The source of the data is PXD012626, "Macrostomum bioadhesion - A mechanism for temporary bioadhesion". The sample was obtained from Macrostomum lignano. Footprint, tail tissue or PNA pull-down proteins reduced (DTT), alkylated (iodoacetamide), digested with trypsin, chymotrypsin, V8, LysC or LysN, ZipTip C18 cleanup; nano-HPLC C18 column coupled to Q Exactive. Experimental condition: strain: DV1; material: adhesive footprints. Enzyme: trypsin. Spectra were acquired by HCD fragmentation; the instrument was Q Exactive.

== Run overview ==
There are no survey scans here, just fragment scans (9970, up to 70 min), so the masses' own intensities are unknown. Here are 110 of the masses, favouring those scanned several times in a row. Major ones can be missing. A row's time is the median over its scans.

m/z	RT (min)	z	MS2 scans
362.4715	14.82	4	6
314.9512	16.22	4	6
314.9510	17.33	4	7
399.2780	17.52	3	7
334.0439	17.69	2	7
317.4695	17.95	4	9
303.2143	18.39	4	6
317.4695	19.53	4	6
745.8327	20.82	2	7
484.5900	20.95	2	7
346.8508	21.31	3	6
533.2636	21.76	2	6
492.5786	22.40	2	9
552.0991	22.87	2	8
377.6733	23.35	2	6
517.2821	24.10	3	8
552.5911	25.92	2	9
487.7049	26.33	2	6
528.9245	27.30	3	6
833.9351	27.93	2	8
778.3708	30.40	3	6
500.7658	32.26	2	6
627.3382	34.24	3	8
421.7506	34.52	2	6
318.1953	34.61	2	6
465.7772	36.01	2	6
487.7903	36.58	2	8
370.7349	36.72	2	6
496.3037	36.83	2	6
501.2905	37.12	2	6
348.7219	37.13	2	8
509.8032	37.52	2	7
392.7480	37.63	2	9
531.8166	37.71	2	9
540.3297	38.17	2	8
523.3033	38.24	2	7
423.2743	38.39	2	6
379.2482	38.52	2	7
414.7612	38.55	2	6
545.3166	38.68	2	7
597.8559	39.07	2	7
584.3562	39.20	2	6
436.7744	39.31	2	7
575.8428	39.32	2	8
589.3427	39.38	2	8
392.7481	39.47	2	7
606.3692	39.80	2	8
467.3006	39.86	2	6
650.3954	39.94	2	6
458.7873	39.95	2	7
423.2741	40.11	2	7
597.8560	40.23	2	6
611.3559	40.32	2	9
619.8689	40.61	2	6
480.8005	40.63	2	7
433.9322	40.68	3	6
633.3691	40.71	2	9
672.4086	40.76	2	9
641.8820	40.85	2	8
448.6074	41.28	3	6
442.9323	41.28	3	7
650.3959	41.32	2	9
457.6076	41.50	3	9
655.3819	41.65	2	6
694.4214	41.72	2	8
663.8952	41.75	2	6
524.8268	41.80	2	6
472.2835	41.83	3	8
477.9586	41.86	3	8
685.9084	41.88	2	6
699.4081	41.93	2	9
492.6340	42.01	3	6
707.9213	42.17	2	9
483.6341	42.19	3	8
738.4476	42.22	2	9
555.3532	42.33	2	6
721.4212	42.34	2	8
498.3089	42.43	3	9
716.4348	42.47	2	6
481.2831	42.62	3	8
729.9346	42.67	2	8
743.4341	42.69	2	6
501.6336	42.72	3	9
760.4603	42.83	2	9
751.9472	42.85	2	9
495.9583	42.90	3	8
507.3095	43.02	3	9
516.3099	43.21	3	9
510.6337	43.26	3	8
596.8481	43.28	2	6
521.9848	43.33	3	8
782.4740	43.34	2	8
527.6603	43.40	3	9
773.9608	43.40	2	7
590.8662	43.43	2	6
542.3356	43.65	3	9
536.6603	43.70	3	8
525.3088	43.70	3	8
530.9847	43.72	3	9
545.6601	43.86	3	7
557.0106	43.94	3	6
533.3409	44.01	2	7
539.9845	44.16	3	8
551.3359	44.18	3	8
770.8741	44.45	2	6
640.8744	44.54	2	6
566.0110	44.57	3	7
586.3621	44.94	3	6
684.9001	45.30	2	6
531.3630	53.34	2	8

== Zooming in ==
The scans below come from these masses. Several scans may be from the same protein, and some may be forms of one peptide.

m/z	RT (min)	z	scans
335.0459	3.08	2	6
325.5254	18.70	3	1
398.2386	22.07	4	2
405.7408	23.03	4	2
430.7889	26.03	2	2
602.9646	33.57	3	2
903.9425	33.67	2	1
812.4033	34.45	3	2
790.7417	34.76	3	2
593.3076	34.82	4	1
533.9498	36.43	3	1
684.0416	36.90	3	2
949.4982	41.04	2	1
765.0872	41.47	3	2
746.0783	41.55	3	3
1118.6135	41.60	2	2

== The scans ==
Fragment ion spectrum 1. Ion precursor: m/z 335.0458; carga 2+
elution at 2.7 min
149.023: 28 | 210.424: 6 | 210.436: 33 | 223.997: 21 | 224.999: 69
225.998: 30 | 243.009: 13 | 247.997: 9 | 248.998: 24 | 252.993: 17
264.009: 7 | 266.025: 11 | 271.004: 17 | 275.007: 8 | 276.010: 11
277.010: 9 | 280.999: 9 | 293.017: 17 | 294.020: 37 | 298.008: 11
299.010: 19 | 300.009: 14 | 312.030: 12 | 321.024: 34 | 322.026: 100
Peptide call: unknown

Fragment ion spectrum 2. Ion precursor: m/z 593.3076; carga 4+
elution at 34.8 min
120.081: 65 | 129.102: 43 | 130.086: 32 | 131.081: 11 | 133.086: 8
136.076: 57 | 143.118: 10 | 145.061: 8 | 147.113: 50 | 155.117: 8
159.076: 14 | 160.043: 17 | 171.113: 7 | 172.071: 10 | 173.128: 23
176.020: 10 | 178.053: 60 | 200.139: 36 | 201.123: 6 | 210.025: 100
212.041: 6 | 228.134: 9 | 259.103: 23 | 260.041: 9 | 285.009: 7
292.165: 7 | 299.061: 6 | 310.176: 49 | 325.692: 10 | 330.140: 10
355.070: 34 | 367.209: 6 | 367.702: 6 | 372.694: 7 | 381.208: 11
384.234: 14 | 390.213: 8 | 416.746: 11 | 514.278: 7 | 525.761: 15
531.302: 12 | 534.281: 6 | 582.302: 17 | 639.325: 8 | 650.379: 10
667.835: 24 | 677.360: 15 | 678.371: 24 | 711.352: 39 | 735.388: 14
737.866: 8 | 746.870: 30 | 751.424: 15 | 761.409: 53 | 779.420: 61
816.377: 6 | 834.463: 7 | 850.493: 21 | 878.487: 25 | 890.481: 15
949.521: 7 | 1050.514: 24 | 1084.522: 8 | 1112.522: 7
Peptide call: NIRFFTVASGNLC[Carbamidomethyl]GRPGNVYK (confidence 99%)
From: VWFA domain-containing protein (BOX15_Mlig028212g1, A0A267GD50)
Fragment annotation: 120.08 [immonium F] | 779.42 [b6] | 136.08 [immonium Y] | 761.41 [b6-H2O] | 147.11 [y1] | 310.18 [y2] | 129.10 [y1-H2O] | 711.35 [y13++] | 200.14 [a2] | 130.09 [y1-NH3] | 746.87 [y14++] | 878.49 [b7] | 678.37 [b5] | 667.84 [y12++] | 1050.51 [y9] | 173.13 [internal TV-CO] | 259.10 [internal SGN] | 850.49 [a7] | 582.30 [y10++] | 525.76 [y9++] | 890.48 [y8] | 751.42 [a6] | 677.36 [y6] | 384.23 [b3] | 159.08 [internal AS] | 531.30 [b4] | 381.21 [b6-H2O++] | 131.08 [internal AS-CO] | 143.12 [internal VA-CO] | 650.38 [a5] | 172.07 [internal GN] | 330.14 [internal ASGN] | 228.13 [b2] | 639.33 [y11++] | 390.21 [b6++] | 737.87 [y14-H2O++] | 145.06 [internal SG] | 949.52 [b8] | 292.17 [y2-H2O] | 171.11 [internal VA] | 514.28 [b4-NH3] | 201.12 [internal TV] | 367.21 [b3-NH3]

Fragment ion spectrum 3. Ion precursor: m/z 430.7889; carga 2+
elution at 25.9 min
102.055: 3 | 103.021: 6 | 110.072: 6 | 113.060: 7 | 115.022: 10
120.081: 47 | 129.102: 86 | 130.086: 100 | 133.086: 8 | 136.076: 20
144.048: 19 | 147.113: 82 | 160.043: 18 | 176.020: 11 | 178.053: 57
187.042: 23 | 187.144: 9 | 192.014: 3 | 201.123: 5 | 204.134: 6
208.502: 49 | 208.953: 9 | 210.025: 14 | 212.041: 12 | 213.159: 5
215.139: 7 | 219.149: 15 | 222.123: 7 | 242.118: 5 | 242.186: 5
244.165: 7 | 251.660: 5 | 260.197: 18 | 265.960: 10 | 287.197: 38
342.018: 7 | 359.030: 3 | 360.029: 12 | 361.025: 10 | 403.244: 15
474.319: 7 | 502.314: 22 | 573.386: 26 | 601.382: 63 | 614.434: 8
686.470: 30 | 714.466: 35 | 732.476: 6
Peptide call: FVRVVLK (confidence 75%)
From: Adhesion protein 2 (A0A411ACY6), if the peptide is right
Fragment annotation: 130.09 [y1-NH3] | 129.10 [y1-H2O] | 147.11 [y1] | 601.38 [b5] | 120.08 [immonium F] | 714.47 [b6] | 686.47 [a6] | 573.39 [a5] | 502.31 [b4] | 260.20 [y2] | 219.15 [a2] | 403.24 [b3] | 614.43 [y5] | 474.32 [a4] | 242.19 [y2-H2O] | 251.66 [b4++] | 213.16 [internal VL]

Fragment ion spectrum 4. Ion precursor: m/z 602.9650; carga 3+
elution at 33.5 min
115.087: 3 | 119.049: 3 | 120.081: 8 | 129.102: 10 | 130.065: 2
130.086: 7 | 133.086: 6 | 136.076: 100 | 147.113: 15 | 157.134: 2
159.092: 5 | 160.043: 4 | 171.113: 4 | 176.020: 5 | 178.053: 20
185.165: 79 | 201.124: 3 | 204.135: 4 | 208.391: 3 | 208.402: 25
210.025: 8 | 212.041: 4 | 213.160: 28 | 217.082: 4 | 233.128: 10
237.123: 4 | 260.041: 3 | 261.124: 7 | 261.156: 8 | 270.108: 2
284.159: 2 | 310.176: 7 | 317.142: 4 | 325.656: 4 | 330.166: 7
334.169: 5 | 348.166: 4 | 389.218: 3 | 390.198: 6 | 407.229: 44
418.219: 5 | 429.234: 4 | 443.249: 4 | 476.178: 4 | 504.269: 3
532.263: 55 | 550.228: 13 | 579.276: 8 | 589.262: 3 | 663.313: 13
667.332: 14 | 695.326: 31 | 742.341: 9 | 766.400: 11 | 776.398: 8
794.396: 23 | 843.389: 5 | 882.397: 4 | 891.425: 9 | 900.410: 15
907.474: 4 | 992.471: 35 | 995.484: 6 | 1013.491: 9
Peptide call: RFNNYVLGTYGDPYK (confidence 99%)
From: a variant or close relative of VWFA domain-containing protein (BOX15_Mlig028212g1, A0A267GD50)
Fragment annotation: 136.08 [immonium Y] | 532.26 [b4] | 407.23 [y3] | 695.33 [b5] | 794.40 [b6] | 147.11 [y1] | 900.41 [y8] | 667.33 [a5] | 766.40 [a6] | 233.13 [internal PY-CO] | 129.10 [y1-H2O] | 742.34 [y6] | 1013.49 [y9] | 579.28 [y5] | 120.08 [immonium F] | 130.09 [y1-NH3] | 310.18 [y2] | 261.12 [internal PY] | 390.20 [y3-NH3] | 995.48 [y9-H2O] | 418.22 [b3] | 843.39 [y7] | 348.17 [b5++] | 882.40 [y8-H2O] | 907.47 [b7] | 171.11 [internal LG] | 389.22 [y3-H2O] | 504.27 [a4] | 270.11 [internal GDP]
Probable co-eluting peptide: VITDILC[Carbamidomethyl]EGGK, 2+, precursor 602.82. Ions: 204.14 [y2] | 213.16 [b2] | 261.16 [y3] | 429.23 [b4] | 550.23 [y5] | 663.31 [y6] | 776.40 [y7] | 891.43 [y8] | 992.47 [y9]

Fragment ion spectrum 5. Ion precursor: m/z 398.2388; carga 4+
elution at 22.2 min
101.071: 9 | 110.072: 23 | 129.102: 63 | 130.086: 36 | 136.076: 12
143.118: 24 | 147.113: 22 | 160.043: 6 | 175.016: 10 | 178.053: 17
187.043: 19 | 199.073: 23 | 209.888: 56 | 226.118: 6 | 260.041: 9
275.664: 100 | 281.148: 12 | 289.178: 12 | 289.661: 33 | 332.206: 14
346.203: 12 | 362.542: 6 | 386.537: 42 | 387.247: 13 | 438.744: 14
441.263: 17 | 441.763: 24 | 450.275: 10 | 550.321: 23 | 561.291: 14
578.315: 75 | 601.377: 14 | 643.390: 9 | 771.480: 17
Peptide call: AVRNHIQGIIRANK (confidence 99%)
From: a variant or close relative of VWFA domain-containing protein (BOX15_Mlig028212g1, A0A267GD50)
Fragment annotation: 578.32 [b5] | 129.10 [y1-H2O] | 130.09 [y1-NH3] | 289.66 [b5++] | 441.76 [y8-NH3++] | 143.12 [a2] | 110.07 [immonium H] | 550.32 [a5] | 147.11 [y1] | 771.48 [y7] | 601.38 [y5] | 561.29 [b5-NH3] | 438.74 [b8++] | 281.15 [b5-NH3++] | 346.20 [b6++] | 450.28 [y8++] | 101.07 [immonium Q]

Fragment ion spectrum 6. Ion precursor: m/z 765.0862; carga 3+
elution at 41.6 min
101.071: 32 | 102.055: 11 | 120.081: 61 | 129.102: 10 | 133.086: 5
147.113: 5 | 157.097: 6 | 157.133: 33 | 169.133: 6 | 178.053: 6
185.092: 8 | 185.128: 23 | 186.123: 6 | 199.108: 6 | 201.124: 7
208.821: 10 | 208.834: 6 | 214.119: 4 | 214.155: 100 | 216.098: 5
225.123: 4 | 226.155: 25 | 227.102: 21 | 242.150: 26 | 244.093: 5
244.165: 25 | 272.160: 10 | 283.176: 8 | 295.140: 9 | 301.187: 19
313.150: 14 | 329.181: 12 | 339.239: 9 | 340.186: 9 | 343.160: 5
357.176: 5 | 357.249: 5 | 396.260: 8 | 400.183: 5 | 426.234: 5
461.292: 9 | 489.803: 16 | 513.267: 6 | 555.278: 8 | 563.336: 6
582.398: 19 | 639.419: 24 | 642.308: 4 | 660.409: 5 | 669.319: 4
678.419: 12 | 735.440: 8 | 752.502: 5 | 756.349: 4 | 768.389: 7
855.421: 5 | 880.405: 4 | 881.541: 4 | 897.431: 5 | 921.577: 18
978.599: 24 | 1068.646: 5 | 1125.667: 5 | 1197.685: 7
Peptide call: [Carbamidomethyl]-ALSPSQLENVEFPELPKLPK (confidence 50%) / ALSPSQLENVEFPELPK[Carbamidomethyl]LPK (confidence 15%)
From: Adhesion protein 2 (A0A411ACY6), if the peptide is right
Fragment annotation for the first candidate: 214.16 [a2] | 120.08 [immonium F] | 101.07 [a1] | 242.15 [b2] | 226.16 [y2-H2O] | 244.17 [y2] | 227.10 [internal PE] | 301.19 [a3] | 582.40 [y5] | 921.58 [y8] | 313.15 [internal PSQ] | 678.42 [internal PELPKL] | 329.18 [b3] | 102.06 [immonium E] | 129.10 [y1-H2O] | 339.24 [y3-H2O] | 340.19 [internal PEL] | 295.14 [internal PSQ-H2O] | 461.29 [y8++] | 555.28 [internal PSQLE] | 185.09 [internal SP] | 1197.69 [y10] | 201.12 [internal LS] | 199.11 [internal PE-CO] | 513.27 [b5] | 157.10 [internal SP-CO] | 186.12 [internal NV-CO] | 1068.65 [y9] | 426.23 [b4] | 400.18 [internal SPSQ] | 244.09 [internal EN] | 357.18 [internal LEN] | 343.16 [internal ENV] | 216.10 [internal SQ] | 147.11 [y1] | 357.25 [y3] | 214.12 [internal NV] | 669.32 [internal PSQLEN]

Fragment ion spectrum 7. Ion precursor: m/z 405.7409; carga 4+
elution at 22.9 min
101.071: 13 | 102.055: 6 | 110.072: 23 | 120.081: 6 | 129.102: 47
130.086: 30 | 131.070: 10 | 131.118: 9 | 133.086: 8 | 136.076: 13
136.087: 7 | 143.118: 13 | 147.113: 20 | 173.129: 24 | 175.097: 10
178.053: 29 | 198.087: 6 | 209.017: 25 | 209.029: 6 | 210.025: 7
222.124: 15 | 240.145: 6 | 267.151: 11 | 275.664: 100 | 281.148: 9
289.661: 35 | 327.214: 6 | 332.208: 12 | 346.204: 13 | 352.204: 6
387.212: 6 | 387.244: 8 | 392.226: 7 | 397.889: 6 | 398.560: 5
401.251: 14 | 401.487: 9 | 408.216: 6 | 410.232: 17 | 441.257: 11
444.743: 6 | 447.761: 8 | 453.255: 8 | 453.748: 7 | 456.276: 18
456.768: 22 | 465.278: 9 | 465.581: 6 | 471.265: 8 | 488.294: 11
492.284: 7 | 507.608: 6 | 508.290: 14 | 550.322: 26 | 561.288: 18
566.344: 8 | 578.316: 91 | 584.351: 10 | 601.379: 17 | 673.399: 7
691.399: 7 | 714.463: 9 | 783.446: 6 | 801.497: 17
Peptide call: AVRNHIQSIIRANK (confidence 99%)
From: VWFA domain-containing protein (BOX15_Mlig028212g1, A0A267GD50)
Fragment annotation: 578.32 [b5] | 129.10 [y1-H2O] | 289.66 [b5++] | 130.09 [y1-NH3] | 550.32 [a5] | 110.07 [immonium H] | 456.77 [y8-NH3++] | 147.11 [y1] | 456.28 [y8-H2O++] | 561.29 [b5-NH3] | 801.50 [y7] | 601.38 [y5] | 410.23 [b7++] | 401.25 [y7++] | 101.07 [immonium Q] | 346.20 [b6++] | 143.12 [a2] | 488.29 [y4] | 441.26 [b4] | 584.35 [y5-NH3] | 714.46 [y6] | 401.49 [p-NH3++++] | 281.15 [b5-NH3++] | 465.28 [y8++] | 471.27 [y4-NH3] | 691.40 [b6] | 453.75 [b8++] | 327.21 [b3] | 444.74 [b8-H2O++]

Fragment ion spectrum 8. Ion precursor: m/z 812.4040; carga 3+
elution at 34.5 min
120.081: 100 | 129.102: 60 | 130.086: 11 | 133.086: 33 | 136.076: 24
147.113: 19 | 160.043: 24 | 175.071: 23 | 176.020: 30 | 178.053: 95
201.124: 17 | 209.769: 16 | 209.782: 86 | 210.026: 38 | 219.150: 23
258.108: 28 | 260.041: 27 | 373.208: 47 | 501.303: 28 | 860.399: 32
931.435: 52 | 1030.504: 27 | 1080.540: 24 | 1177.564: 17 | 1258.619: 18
Peptide call: SSTPDSVREVTVFVADEDKPEK (confidence 90%)
From: Adhesion protein 2 (A0A411ACY6)
Fragment annotation: 120.08 [immonium F] | 129.10 [y1-H2O] | 931.44 [y8] | 373.21 [y3] | 860.40 [y7] | 258.11 [b3-H2O] | 501.30 [y4] | 1030.50 [y9] | 175.07 [b2] | 147.11 [y1] | 1258.62 [b12] | 201.12 [internal VT] | 1177.56 [y10] | 130.09 [y1-NH3]

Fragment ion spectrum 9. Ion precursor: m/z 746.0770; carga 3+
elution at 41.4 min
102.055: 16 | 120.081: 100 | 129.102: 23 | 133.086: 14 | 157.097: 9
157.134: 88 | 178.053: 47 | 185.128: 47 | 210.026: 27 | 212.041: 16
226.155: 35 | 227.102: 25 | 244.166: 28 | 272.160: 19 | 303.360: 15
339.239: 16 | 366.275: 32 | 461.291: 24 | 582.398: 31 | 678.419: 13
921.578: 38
Peptide call: ALSPSQLENVEFPELPKLPK (confidence 90%)
From: Adhesion protein 2 (A0A411ACY6)
Fragment annotation: 120.08 [immonium F] | 157.13 [a2] | 185.13 [b2] | 921.58 [y8] | 226.16 [y2-H2O] | 582.40 [y5] | 244.17 [y2] | 227.10 [internal PE] | 461.29 [y8++] | 129.10 [y1-H2O] | 272.16 [b3] | 339.24 [y3-H2O] | 102.06 [immonium E] | 678.42 [internal PELPKL]

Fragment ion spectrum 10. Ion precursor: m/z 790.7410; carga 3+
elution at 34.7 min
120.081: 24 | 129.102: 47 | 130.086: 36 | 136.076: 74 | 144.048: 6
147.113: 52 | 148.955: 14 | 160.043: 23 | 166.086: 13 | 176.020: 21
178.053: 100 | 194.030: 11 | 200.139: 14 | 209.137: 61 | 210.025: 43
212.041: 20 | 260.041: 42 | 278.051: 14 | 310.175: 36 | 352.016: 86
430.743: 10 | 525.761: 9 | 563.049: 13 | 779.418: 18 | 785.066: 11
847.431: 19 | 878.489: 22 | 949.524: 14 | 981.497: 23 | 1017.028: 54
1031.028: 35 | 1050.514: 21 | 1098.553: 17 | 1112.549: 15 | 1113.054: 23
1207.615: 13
The same neutral mass as scan 2, at another charge and at about the same time. Shared peaks include scan 2's b6, b7, b8, y1, y2, y9 and y9++.
Peptide call: NIRFFTVASGNLC[Carbamidomethyl]GRPGNVYK (confidence 90%)
From: VWFA domain-containing protein (BOX15_Mlig028212g1, A0A267GD50)
Fragment annotation: 136.08 [immonium Y] | 147.11 [y1] | 129.10 [y1-H2O] | 130.09 [y1-NH3] | 310.18 [y2] | 1031.03 [b19++] | 120.08 [immonium F] | 981.50 [b18++] | 1113.05 [b20++ isotope] | 878.49 [b7] | 1050.51 [y9] | 847.43 [b15++] | 779.42 [b6] | 1112.55 [b20++] | 200.14 [a2] | 949.52 [b8] | 1207.62 [b11] | 785.07 [p-NH3+++] | 430.74 [b7-H2O++] | 525.76 [y9++]

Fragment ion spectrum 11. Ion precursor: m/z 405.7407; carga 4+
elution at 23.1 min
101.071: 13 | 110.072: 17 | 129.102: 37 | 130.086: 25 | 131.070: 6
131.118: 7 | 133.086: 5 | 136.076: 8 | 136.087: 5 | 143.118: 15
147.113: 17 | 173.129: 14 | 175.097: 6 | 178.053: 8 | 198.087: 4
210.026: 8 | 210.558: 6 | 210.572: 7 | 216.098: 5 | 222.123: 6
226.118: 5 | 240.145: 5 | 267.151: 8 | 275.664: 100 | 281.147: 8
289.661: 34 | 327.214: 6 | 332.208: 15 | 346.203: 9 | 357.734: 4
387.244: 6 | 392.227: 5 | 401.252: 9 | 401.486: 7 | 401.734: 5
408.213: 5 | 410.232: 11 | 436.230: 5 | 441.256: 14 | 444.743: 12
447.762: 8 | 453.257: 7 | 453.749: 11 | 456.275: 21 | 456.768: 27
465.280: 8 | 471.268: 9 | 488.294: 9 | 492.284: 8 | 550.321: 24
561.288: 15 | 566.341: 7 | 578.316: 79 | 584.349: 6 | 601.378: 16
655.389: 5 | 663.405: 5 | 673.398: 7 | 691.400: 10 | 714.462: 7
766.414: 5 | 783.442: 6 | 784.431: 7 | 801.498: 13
The same precursor as scan 7 and at about the same time. Shared peaks include scan 7's b8++, y1, y4, y5, y6, y7, y7++ and y8++.
Peptide call: AVRNHIQSIIRANK (confidence 99%)
From: VWFA domain-containing protein (BOX15_Mlig028212g1, A0A267GD50)
Fragment annotation: 578.32 [b5] | 129.10 [y1-H2O] | 289.66 [b5++] | 456.77 [y8-NH3++] | 130.09 [y1-NH3] | 550.32 [a5] | 456.28 [y8-H2O++] | 110.07 [immonium H] | 147.11 [y1] | 601.38 [y5] | 561.29 [b5-NH3] | 143.12 [a2] | 441.26 [b4] | 101.07 [immonium Q] | 801.50 [y7] | 444.74 [b8-H2O++] | 410.23 [b7++] | 453.75 [b8++] | 691.40 [b6] | 346.20 [b6++] | 488.29 [y4] | 471.27 [y4-NH3] | 401.25 [y7++] | 465.28 [y8++] | 281.15 [b5-NH3++] | 714.46 [y6] | 401.49 [p-NH3++++] | 584.35 [y5-NH3] | 327.21 [b3] | 216.10 [internal QS] | 663.41 [a6] | 401.73 [p-NH3++++ isotope] | 408.21 [internal RNH] | 198.09 [internal QS-H2O] | 357.73 [y6++]

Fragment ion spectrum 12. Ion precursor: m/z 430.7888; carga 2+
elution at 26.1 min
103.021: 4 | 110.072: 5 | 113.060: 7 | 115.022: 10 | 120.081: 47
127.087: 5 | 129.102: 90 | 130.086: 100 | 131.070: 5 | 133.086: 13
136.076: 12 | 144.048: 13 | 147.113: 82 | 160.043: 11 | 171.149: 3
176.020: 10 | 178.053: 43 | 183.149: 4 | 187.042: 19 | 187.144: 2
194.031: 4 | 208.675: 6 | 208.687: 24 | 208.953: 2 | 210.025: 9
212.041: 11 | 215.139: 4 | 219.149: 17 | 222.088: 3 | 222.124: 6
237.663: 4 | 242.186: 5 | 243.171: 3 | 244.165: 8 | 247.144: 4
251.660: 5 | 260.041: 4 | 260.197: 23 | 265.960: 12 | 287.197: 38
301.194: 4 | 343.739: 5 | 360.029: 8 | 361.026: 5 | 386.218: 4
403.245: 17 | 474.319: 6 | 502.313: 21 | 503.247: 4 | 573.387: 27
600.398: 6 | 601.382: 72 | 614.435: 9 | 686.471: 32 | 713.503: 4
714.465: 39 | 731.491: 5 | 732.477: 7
Peptide call: FVRVVLK (confidence 90%)
From: Adhesion protein 2 (A0A411ACY6)
Fragment annotation: 130.09 [y1-NH3] | 129.10 [y1-H2O] | 147.11 [y1] | 601.38 [b5] | 120.08 [immonium F] | 714.47 [b6] | 686.47 [a6] | 573.39 [a5] | 260.20 [y2] | 502.31 [b4] | 219.15 [a2] | 403.25 [b3] | 614.44 [y5] | 474.32 [a4] | 242.19 [y2-H2O] | 251.66 [b4++] | 247.14 [b2] | 301.19 [b5++] | 713.50 [y6] | 386.22 [b3-NH3] | 243.17 [y2-NH3]

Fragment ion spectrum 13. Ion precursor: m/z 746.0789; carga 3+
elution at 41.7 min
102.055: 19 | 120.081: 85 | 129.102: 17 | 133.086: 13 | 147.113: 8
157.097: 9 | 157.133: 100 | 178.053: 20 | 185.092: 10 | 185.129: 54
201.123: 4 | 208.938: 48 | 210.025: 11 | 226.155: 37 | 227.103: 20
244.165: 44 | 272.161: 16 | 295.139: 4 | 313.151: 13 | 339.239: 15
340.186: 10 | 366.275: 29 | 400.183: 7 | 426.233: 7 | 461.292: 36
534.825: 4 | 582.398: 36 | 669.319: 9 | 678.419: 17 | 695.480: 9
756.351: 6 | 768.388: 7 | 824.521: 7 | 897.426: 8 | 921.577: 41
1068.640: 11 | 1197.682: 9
Same precursor as scan 9 and at about the same time. The peaks in common include that scan's b2, b3, y2, y5, y8 and y8++.
Peptide call: ALSPSQLENVEFPELPKLPK (confidence 99%)
From: Adhesion protein 2 (A0A411ACY6)
Fragment annotation: 157.13 [a2] | 120.08 [immonium F] | 185.13 [b2] | 244.17 [y2] | 921.58 [y8] | 226.16 [y2-H2O] | 461.29 [y8++] | 582.40 [y5] | 227.10 [internal PE] | 102.06 [immonium E] | 678.42 [internal PELPKL] | 129.10 [y1-H2O] | 272.16 [b3] | 339.24 [y3-H2O] | 313.15 [internal PSQ] | 1068.64 [y9] | 340.19 [internal PEL] | 185.09 [internal SP] | 695.48 [y6] | 1197.68 [y10] | 157.10 [internal SP-CO] | 669.32 [internal PSQLEN] | 147.11 [y1] | 824.52 [y7] | 400.18 [internal SPSQ] | 426.23 [internal PSQL] | 534.83 [y9++] | 295.14 [internal PSQ-H2O] | 201.12 [internal LS]

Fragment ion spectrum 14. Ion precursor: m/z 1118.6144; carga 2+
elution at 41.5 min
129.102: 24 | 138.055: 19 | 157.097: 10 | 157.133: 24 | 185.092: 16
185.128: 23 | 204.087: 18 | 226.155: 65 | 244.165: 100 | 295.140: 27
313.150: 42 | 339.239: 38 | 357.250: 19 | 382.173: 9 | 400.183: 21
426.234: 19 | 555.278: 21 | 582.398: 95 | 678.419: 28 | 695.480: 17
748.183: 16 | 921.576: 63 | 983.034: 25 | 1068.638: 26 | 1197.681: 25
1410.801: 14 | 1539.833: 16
The same neutral mass as scan 13, at another charge and at about the same time. Shared peaks include scan 13's b2, y2, y5, y6, y8, y9 and y10.
Peptide call: ALSPSQLENVEFPELPKLPK (confidence 99%)
From: Adhesion protein 2 (A0A411ACY6)
Fragment annotation: 244.17 [y2] | 582.40 [y5] | 226.16 [y2-H2O] | 921.58 [y8] | 313.15 [internal PSQ] | 339.24 [y3-H2O] | 678.42 [internal PELPKL] | 295.14 [internal PSQ-H2O] | 1068.64 [y9] | 983.03 [y17++] | 1197.68 [y10] | 129.10 [y1-H2O] | 157.13 [a2] | 185.13 [b2] | 400.18 [internal SPSQ] | 555.28 [internal PSQLE] | 357.25 [y3] | 426.23 [internal PSQL] | 695.48 [y6] | 1539.83 [y13] | 185.09 [internal SP] | 1410.80 [y12] | 157.10 [internal SP-CO]

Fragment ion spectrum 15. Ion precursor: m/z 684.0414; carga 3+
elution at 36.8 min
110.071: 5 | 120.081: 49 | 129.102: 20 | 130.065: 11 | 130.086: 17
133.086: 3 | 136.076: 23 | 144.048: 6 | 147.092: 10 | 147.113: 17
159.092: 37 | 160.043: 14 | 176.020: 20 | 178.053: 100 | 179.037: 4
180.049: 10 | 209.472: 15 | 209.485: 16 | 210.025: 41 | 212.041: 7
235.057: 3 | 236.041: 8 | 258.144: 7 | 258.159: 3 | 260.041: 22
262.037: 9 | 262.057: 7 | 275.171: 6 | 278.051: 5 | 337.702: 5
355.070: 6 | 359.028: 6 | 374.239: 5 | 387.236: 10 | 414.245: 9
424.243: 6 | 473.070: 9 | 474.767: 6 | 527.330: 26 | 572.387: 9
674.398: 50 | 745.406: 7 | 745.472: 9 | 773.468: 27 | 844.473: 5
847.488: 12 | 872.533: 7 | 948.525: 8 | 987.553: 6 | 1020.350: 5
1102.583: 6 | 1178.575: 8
Peptide call: RGSLIFVVDDTGSMGRVIK (confidence 99%)
From: VWFA domain-containing protein (BOX15_Mlig028212g1, A0A267GD50)
Fragment annotation: 674.40 [b6] | 120.08 [immonium F] | 773.47 [b7] | 527.33 [b5] | 129.10 [y1-H2O] | 147.11 [y1] | 130.09 [y1-NH3] | 847.49 [y8] | 387.24 [b7++] | 572.39 [y5] | 414.25 [b4] | 745.47 [a7] | 948.53 [y9] | 1178.58 [y11] | 258.14 [internal GSL] | 872.53 [b8] | 474.77 [y9++] | 424.24 [y8++] | 1102.58 [b10] | 987.55 [b9] | 337.70 [b6++]
Probable co-eluting peptide: GGYC[Carbamidomethyl]HNDDTWVEEIVQK, 3+, precursor 683.97. Ions: 275.17 [y2] | 374.24 [y3] | 745.41 [y6] | 844.47 [y7] | 1020.35 [b9]

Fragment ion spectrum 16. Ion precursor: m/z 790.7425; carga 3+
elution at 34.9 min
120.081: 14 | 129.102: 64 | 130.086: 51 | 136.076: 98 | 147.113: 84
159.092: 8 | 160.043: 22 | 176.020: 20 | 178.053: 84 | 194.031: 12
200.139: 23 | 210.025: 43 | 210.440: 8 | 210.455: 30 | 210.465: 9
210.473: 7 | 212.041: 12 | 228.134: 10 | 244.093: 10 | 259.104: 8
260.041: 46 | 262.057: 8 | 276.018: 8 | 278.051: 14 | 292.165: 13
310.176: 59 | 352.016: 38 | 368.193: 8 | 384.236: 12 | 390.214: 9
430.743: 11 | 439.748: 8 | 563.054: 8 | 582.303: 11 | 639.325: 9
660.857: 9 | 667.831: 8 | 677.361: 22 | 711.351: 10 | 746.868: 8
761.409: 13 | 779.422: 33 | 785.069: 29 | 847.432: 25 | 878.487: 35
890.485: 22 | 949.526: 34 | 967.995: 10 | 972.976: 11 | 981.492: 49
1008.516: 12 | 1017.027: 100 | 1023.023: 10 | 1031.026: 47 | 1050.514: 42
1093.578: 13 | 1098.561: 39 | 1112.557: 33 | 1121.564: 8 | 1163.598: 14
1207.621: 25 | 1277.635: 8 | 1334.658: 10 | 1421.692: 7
Same neutral mass as scan 2, in a different charge state and at about the same time. Shared peaks include that scan's y6, y8, y9, y10++, y11++, y12++, y13++ and y14++.
Peptide call: NIRFFTVASGNLC[Carbamidomethyl]GRPGNVYK (confidence 99%)
From: VWFA domain-containing protein (BOX15_Mlig028212g1, A0A267GD50)
Fragment annotation: 136.08 [immonium Y] | 147.11 [y1] | 129.10 [y1-H2O] | 310.18 [y2] | 130.09 [y1-NH3] | 981.49 [b18++] | 1031.03 [b19++] | 1050.51 [y9] | 878.49 [b7] | 949.53 [b8] | 779.42 [b6] | 1112.56 [b20++] | 785.07 [p-NH3+++] | 1207.62 [b11] | 847.43 [b15++] | 200.14 [a2] | 677.36 [y6] | 890.49 [y8] | 120.08 [immonium F] | 1163.60 [y10] | 1093.58 [b10] | 761.41 [b6-H2O] | 292.17 [y2-H2O] | 384.24 [b3] | 582.30 [y10++] | 972.98 [b18-NH3++] | 430.74 [b7-H2O++] | 1334.66 [y12] | 711.35 [y13++] | 228.13 [b2] | 660.86 [b12++] | 639.33 [y11++] | 390.21 [b6++] | 259.10 [internal SGN] | 439.75 [b7++] | 1277.64 [y11] | 368.19 [internal PGNV] | 667.83 [y12++] | 746.87 [y14++] | 1421.69 [y13]

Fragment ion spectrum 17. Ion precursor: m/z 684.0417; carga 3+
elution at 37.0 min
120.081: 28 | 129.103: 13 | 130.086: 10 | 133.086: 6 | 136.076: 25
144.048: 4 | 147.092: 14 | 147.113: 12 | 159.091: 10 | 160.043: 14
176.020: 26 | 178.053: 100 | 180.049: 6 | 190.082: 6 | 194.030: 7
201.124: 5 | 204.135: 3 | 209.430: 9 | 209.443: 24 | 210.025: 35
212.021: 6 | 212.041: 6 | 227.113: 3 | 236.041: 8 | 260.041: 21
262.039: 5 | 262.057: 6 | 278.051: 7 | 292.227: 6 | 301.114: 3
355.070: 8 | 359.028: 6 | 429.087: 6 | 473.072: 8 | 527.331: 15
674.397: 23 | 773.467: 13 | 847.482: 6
Same precursor as scan 15 and at about the same time. Shared peaks include that scan's b5, b6, b7, y1 and y8.
Peptide call: RGSLIFVVDDTGSMGRVIK (confidence 90%)
From: VWFA domain-containing protein (BOX15_Mlig028212g1, A0A267GD50)
Fragment annotation: 120.08 [immonium F] | 674.40 [b6] | 527.33 [b5] | 129.10 [y1-H2O] | 773.47 [b7] | 147.11 [y1] | 130.09 [y1-NH3] | 847.48 [y8]

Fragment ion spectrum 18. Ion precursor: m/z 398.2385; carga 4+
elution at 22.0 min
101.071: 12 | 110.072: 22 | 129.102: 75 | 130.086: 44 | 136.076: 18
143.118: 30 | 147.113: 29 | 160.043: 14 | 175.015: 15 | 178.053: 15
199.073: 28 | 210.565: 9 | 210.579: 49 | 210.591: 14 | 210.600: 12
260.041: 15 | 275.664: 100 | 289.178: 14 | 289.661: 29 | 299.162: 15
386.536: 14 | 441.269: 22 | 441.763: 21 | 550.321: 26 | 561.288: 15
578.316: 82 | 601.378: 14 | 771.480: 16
Same precursor as scan 5 and at about the same time. Recurring here: that scan's b5, b5++, y1, y5 and y7.
Peptide call: AVRNHIQGIIRANK (confidence 90%)
From: a variant or close relative of VWFA domain-containing protein (BOX15_Mlig028212g1, A0A267GD50)
Fragment annotation: 578.32 [b5] | 129.10 [y1-H2O] | 130.09 [y1-NH3] | 143.12 [a2] | 289.66 [b5++] | 147.11 [y1] | 550.32 [a5] | 110.07 [immonium H] | 441.76 [y8-NH3++] | 771.48 [y7] | 561.29 [b5-NH3] | 601.38 [y5] | 101.07 [immonium Q]

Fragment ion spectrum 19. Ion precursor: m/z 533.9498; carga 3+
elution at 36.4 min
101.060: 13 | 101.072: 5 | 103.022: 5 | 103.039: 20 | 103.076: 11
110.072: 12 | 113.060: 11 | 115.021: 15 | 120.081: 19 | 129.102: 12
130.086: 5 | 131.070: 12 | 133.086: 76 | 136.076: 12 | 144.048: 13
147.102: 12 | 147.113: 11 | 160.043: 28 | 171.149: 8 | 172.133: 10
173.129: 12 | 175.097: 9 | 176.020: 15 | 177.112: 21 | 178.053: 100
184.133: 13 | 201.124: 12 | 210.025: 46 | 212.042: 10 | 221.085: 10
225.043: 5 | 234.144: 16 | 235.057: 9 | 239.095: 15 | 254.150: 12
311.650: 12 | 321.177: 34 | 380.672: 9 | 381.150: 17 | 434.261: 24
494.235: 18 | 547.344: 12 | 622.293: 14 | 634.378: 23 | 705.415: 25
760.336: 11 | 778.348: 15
Peptide call: [Carbamidomethyl]-DAHLQSSVASLLSSK (confidence 35%) / DAH[Carbamidomethyl]LQSSVASLLSSK (confidence 35%)
From: VWFA domain-containing protein (BOX15_Mlig028212g1, A0A267GD50), if the peptide is right
Fragment annotation for the first candidate: 321.18 [y3] | 705.42 [y7] | 434.26 [y4] | 634.38 [y6] | 494.24 [b4] | 381.15 [b3] | 234.14 [y2] | 778.35 [b7-H2O] | 622.29 [b5] | 110.07 [immonium H] | 311.65 [b5++] | 129.10 [y1-H2O] | 547.34 [y5] | 147.11 [y1] | 130.09 [y1-NH3] | 101.07 [immonium Q]

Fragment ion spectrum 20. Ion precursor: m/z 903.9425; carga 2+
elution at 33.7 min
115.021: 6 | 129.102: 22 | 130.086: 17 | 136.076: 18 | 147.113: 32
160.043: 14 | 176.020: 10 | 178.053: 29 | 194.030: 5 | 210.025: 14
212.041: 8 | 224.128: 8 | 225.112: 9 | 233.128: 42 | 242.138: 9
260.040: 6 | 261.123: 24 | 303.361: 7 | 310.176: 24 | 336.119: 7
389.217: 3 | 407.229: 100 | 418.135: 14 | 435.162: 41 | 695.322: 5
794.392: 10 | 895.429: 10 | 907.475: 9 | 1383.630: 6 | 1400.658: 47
The same neutral mass as scan 4, at another charge and at about the same time. The peaks in common include that scan's b5, b6, b7, y1, y2 and y3.
Peptide call: RFNNYVLGTYGDPYK (confidence 90%)
From: a variant or close relative of VWFA domain-containing protein (BOX15_Mlig028212g1, A0A267GD50)
Fragment annotation: 407.23 [y3] | 1400.66 [b12] | 233.13 [internal PY-CO] | 147.11 [y1] | 261.12 [internal PY] | 310.18 [y2] | 129.10 [y1-H2O] | 136.08 [immonium Y] | 130.09 [y1-NH3] | 794.39 [b6] | 895.43 [p-NH3++] | 907.48 [b7] | 336.12 [internal YGD] | 1383.63 [b12-NH3] | 695.32 [b5] | 389.22 [y3-H2O]

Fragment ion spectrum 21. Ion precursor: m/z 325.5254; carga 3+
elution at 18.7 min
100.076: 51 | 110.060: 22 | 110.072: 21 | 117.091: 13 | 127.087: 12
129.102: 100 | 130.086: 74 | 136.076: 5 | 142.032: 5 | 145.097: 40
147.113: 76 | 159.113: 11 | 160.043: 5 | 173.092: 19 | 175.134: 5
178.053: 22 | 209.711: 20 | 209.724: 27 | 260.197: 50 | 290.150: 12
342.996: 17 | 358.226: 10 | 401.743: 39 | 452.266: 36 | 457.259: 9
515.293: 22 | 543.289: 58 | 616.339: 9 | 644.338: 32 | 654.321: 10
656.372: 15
Peptide call: ATSVRAELK (confidence 98%)
From: Adhesion protein 2 (A0A411ACY6)
Fragment annotation: 129.10 [y1-H2O] | 147.11 [y1] | 130.09 [y1-NH3] | 260.20 [y2] | 145.10 [a2] | 401.74 [y7++] | 452.27 [y8++] | 515.29 [b5] | 173.09 [b2] | 358.23 [y6++]

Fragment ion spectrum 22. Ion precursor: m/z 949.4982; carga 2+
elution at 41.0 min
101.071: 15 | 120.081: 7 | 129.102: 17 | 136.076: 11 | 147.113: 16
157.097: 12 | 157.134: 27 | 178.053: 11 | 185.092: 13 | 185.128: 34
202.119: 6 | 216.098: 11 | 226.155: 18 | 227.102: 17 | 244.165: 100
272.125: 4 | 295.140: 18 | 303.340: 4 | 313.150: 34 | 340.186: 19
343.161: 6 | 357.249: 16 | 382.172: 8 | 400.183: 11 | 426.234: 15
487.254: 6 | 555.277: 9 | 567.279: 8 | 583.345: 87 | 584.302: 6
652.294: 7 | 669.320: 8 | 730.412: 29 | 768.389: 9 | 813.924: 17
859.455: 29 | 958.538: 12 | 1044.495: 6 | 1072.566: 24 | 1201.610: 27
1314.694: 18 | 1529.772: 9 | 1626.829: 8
Compared with scan 9, the neutral mass is about 338.23 Da lighter. The peaks in common include scan 9's b2 and y2. Shifted by that mass: scan 9's y8 to 583.35 (y5 here).
Peptide call: ALSPSQLENVEFPELPK (confidence 99%)
From: Adhesion protein 2 (A0A411ACY6)
Fragment annotation: 244.17 [y2] | 583.35 [y5] | 185.13 [b2] | 313.15 [internal PSQ] | 730.41 [y6] | 859.46 [y7] | 1201.61 [y10] | 157.13 [a2] | 1072.57 [y9] | 340.19 [internal PEL] | 226.16 [y2-H2O] | 1314.69 [y11] | 295.14 [internal PSQ-H2O] | 227.10 [internal PE] | 813.92 [y14++] | 129.10 [y1-H2O] | 357.25 [y3] | 147.11 [y1] | 101.07 [immonium Q] | 426.23 [internal PSQL] | 185.09 [internal SP] | 157.10 [internal SP-CO] | 400.18 [internal SPSQ] | 216.10 [internal SQ] | 555.28 [internal PSQLE] | 1529.77 [y13] | 1626.83 [y14] | 669.32 [internal PSQLEN] | 567.28 [b6-NH3] | 120.08 [immonium F] | 487.25 [internal FPEL] | 343.16 [internal ENV] | 584.30 [b6] | 272.13 [internal SPS]

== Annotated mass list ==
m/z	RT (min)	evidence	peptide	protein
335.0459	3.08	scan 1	unknown	-
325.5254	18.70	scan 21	ATSVRAELK	Adhesion protein 2 (A0A411ACY6)
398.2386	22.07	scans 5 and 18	AVRNHIQGIIRANK	a variant or close relative of VWFA domain-containing protein (A0A267GD50)
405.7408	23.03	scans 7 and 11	AVRNHIQSIIRANK	VWFA domain-containing protein (A0A267GD50)
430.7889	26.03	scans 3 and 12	FVRVVLK	Adhesion protein 2 (A0A411ACY6)
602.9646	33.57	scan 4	RFNNYVLGTYGDPYK	a variant or close relative of VWFA domain-containing protein (A0A267GD50)
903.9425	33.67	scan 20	RFNNYVLGTYGDPYK	a variant or close relative of VWFA domain-containing protein (A0A267GD50)
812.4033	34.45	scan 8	SSTPDSVREVTVFVADEDKPEK	Adhesion protein 2 (A0A411ACY6)
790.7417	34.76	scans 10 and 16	NIRFFTVASGNLC[Carbamidomethyl]GRPGNVYK	VWFA domain-containing protein (A0A267GD50)
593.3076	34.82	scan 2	NIRFFTVASGNLC[Carbamidomethyl]GRPGNVYK	VWFA domain-containing protein (A0A267GD50)
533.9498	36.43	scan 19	[Carbamidomethyl]-DAHLQSSVASLLSSK (only a guess)	VWFA domain-containing protein (A0A267GD50), if the peptide is right
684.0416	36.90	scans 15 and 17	RGSLIFVVDDTGSMGRVIK	VWFA domain-containing protein (A0A267GD50)
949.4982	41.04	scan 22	ALSPSQLENVEFPELPK	Adhesion protein 2 (A0A411ACY6)
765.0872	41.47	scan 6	[Carbamidomethyl]-ALSPSQLENVEFPELPKLPK (uncertain)	Adhesion protein 2 (A0A411ACY6), if the peptide is right
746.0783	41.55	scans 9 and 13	ALSPSQLENVEFPELPKLPK	Adhesion protein 2 (A0A411ACY6)
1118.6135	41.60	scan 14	ALSPSQLENVEFPELPKLPK	Adhesion protein 2 (A0A411ACY6)

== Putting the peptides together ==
- Scans 2, 4, 5, 7, 10, 11, 15, 16, 17, 18 and 20: 5 peptides of VWFA domain-containing protein (BOX15_Mlig028212g1, A0A267GD50) or of its close relatives. Scan 19 may belong here too.
- Scans 8, 9, 12, 13, 14, 21 and 22: 5 peptides of Adhesion protein 2 (A0A411ACY6). These scans cover residues 7411-7432, 7447-7473 and 7479-7487 of its 14794 residues. Scans 3 and 6 may belong here too.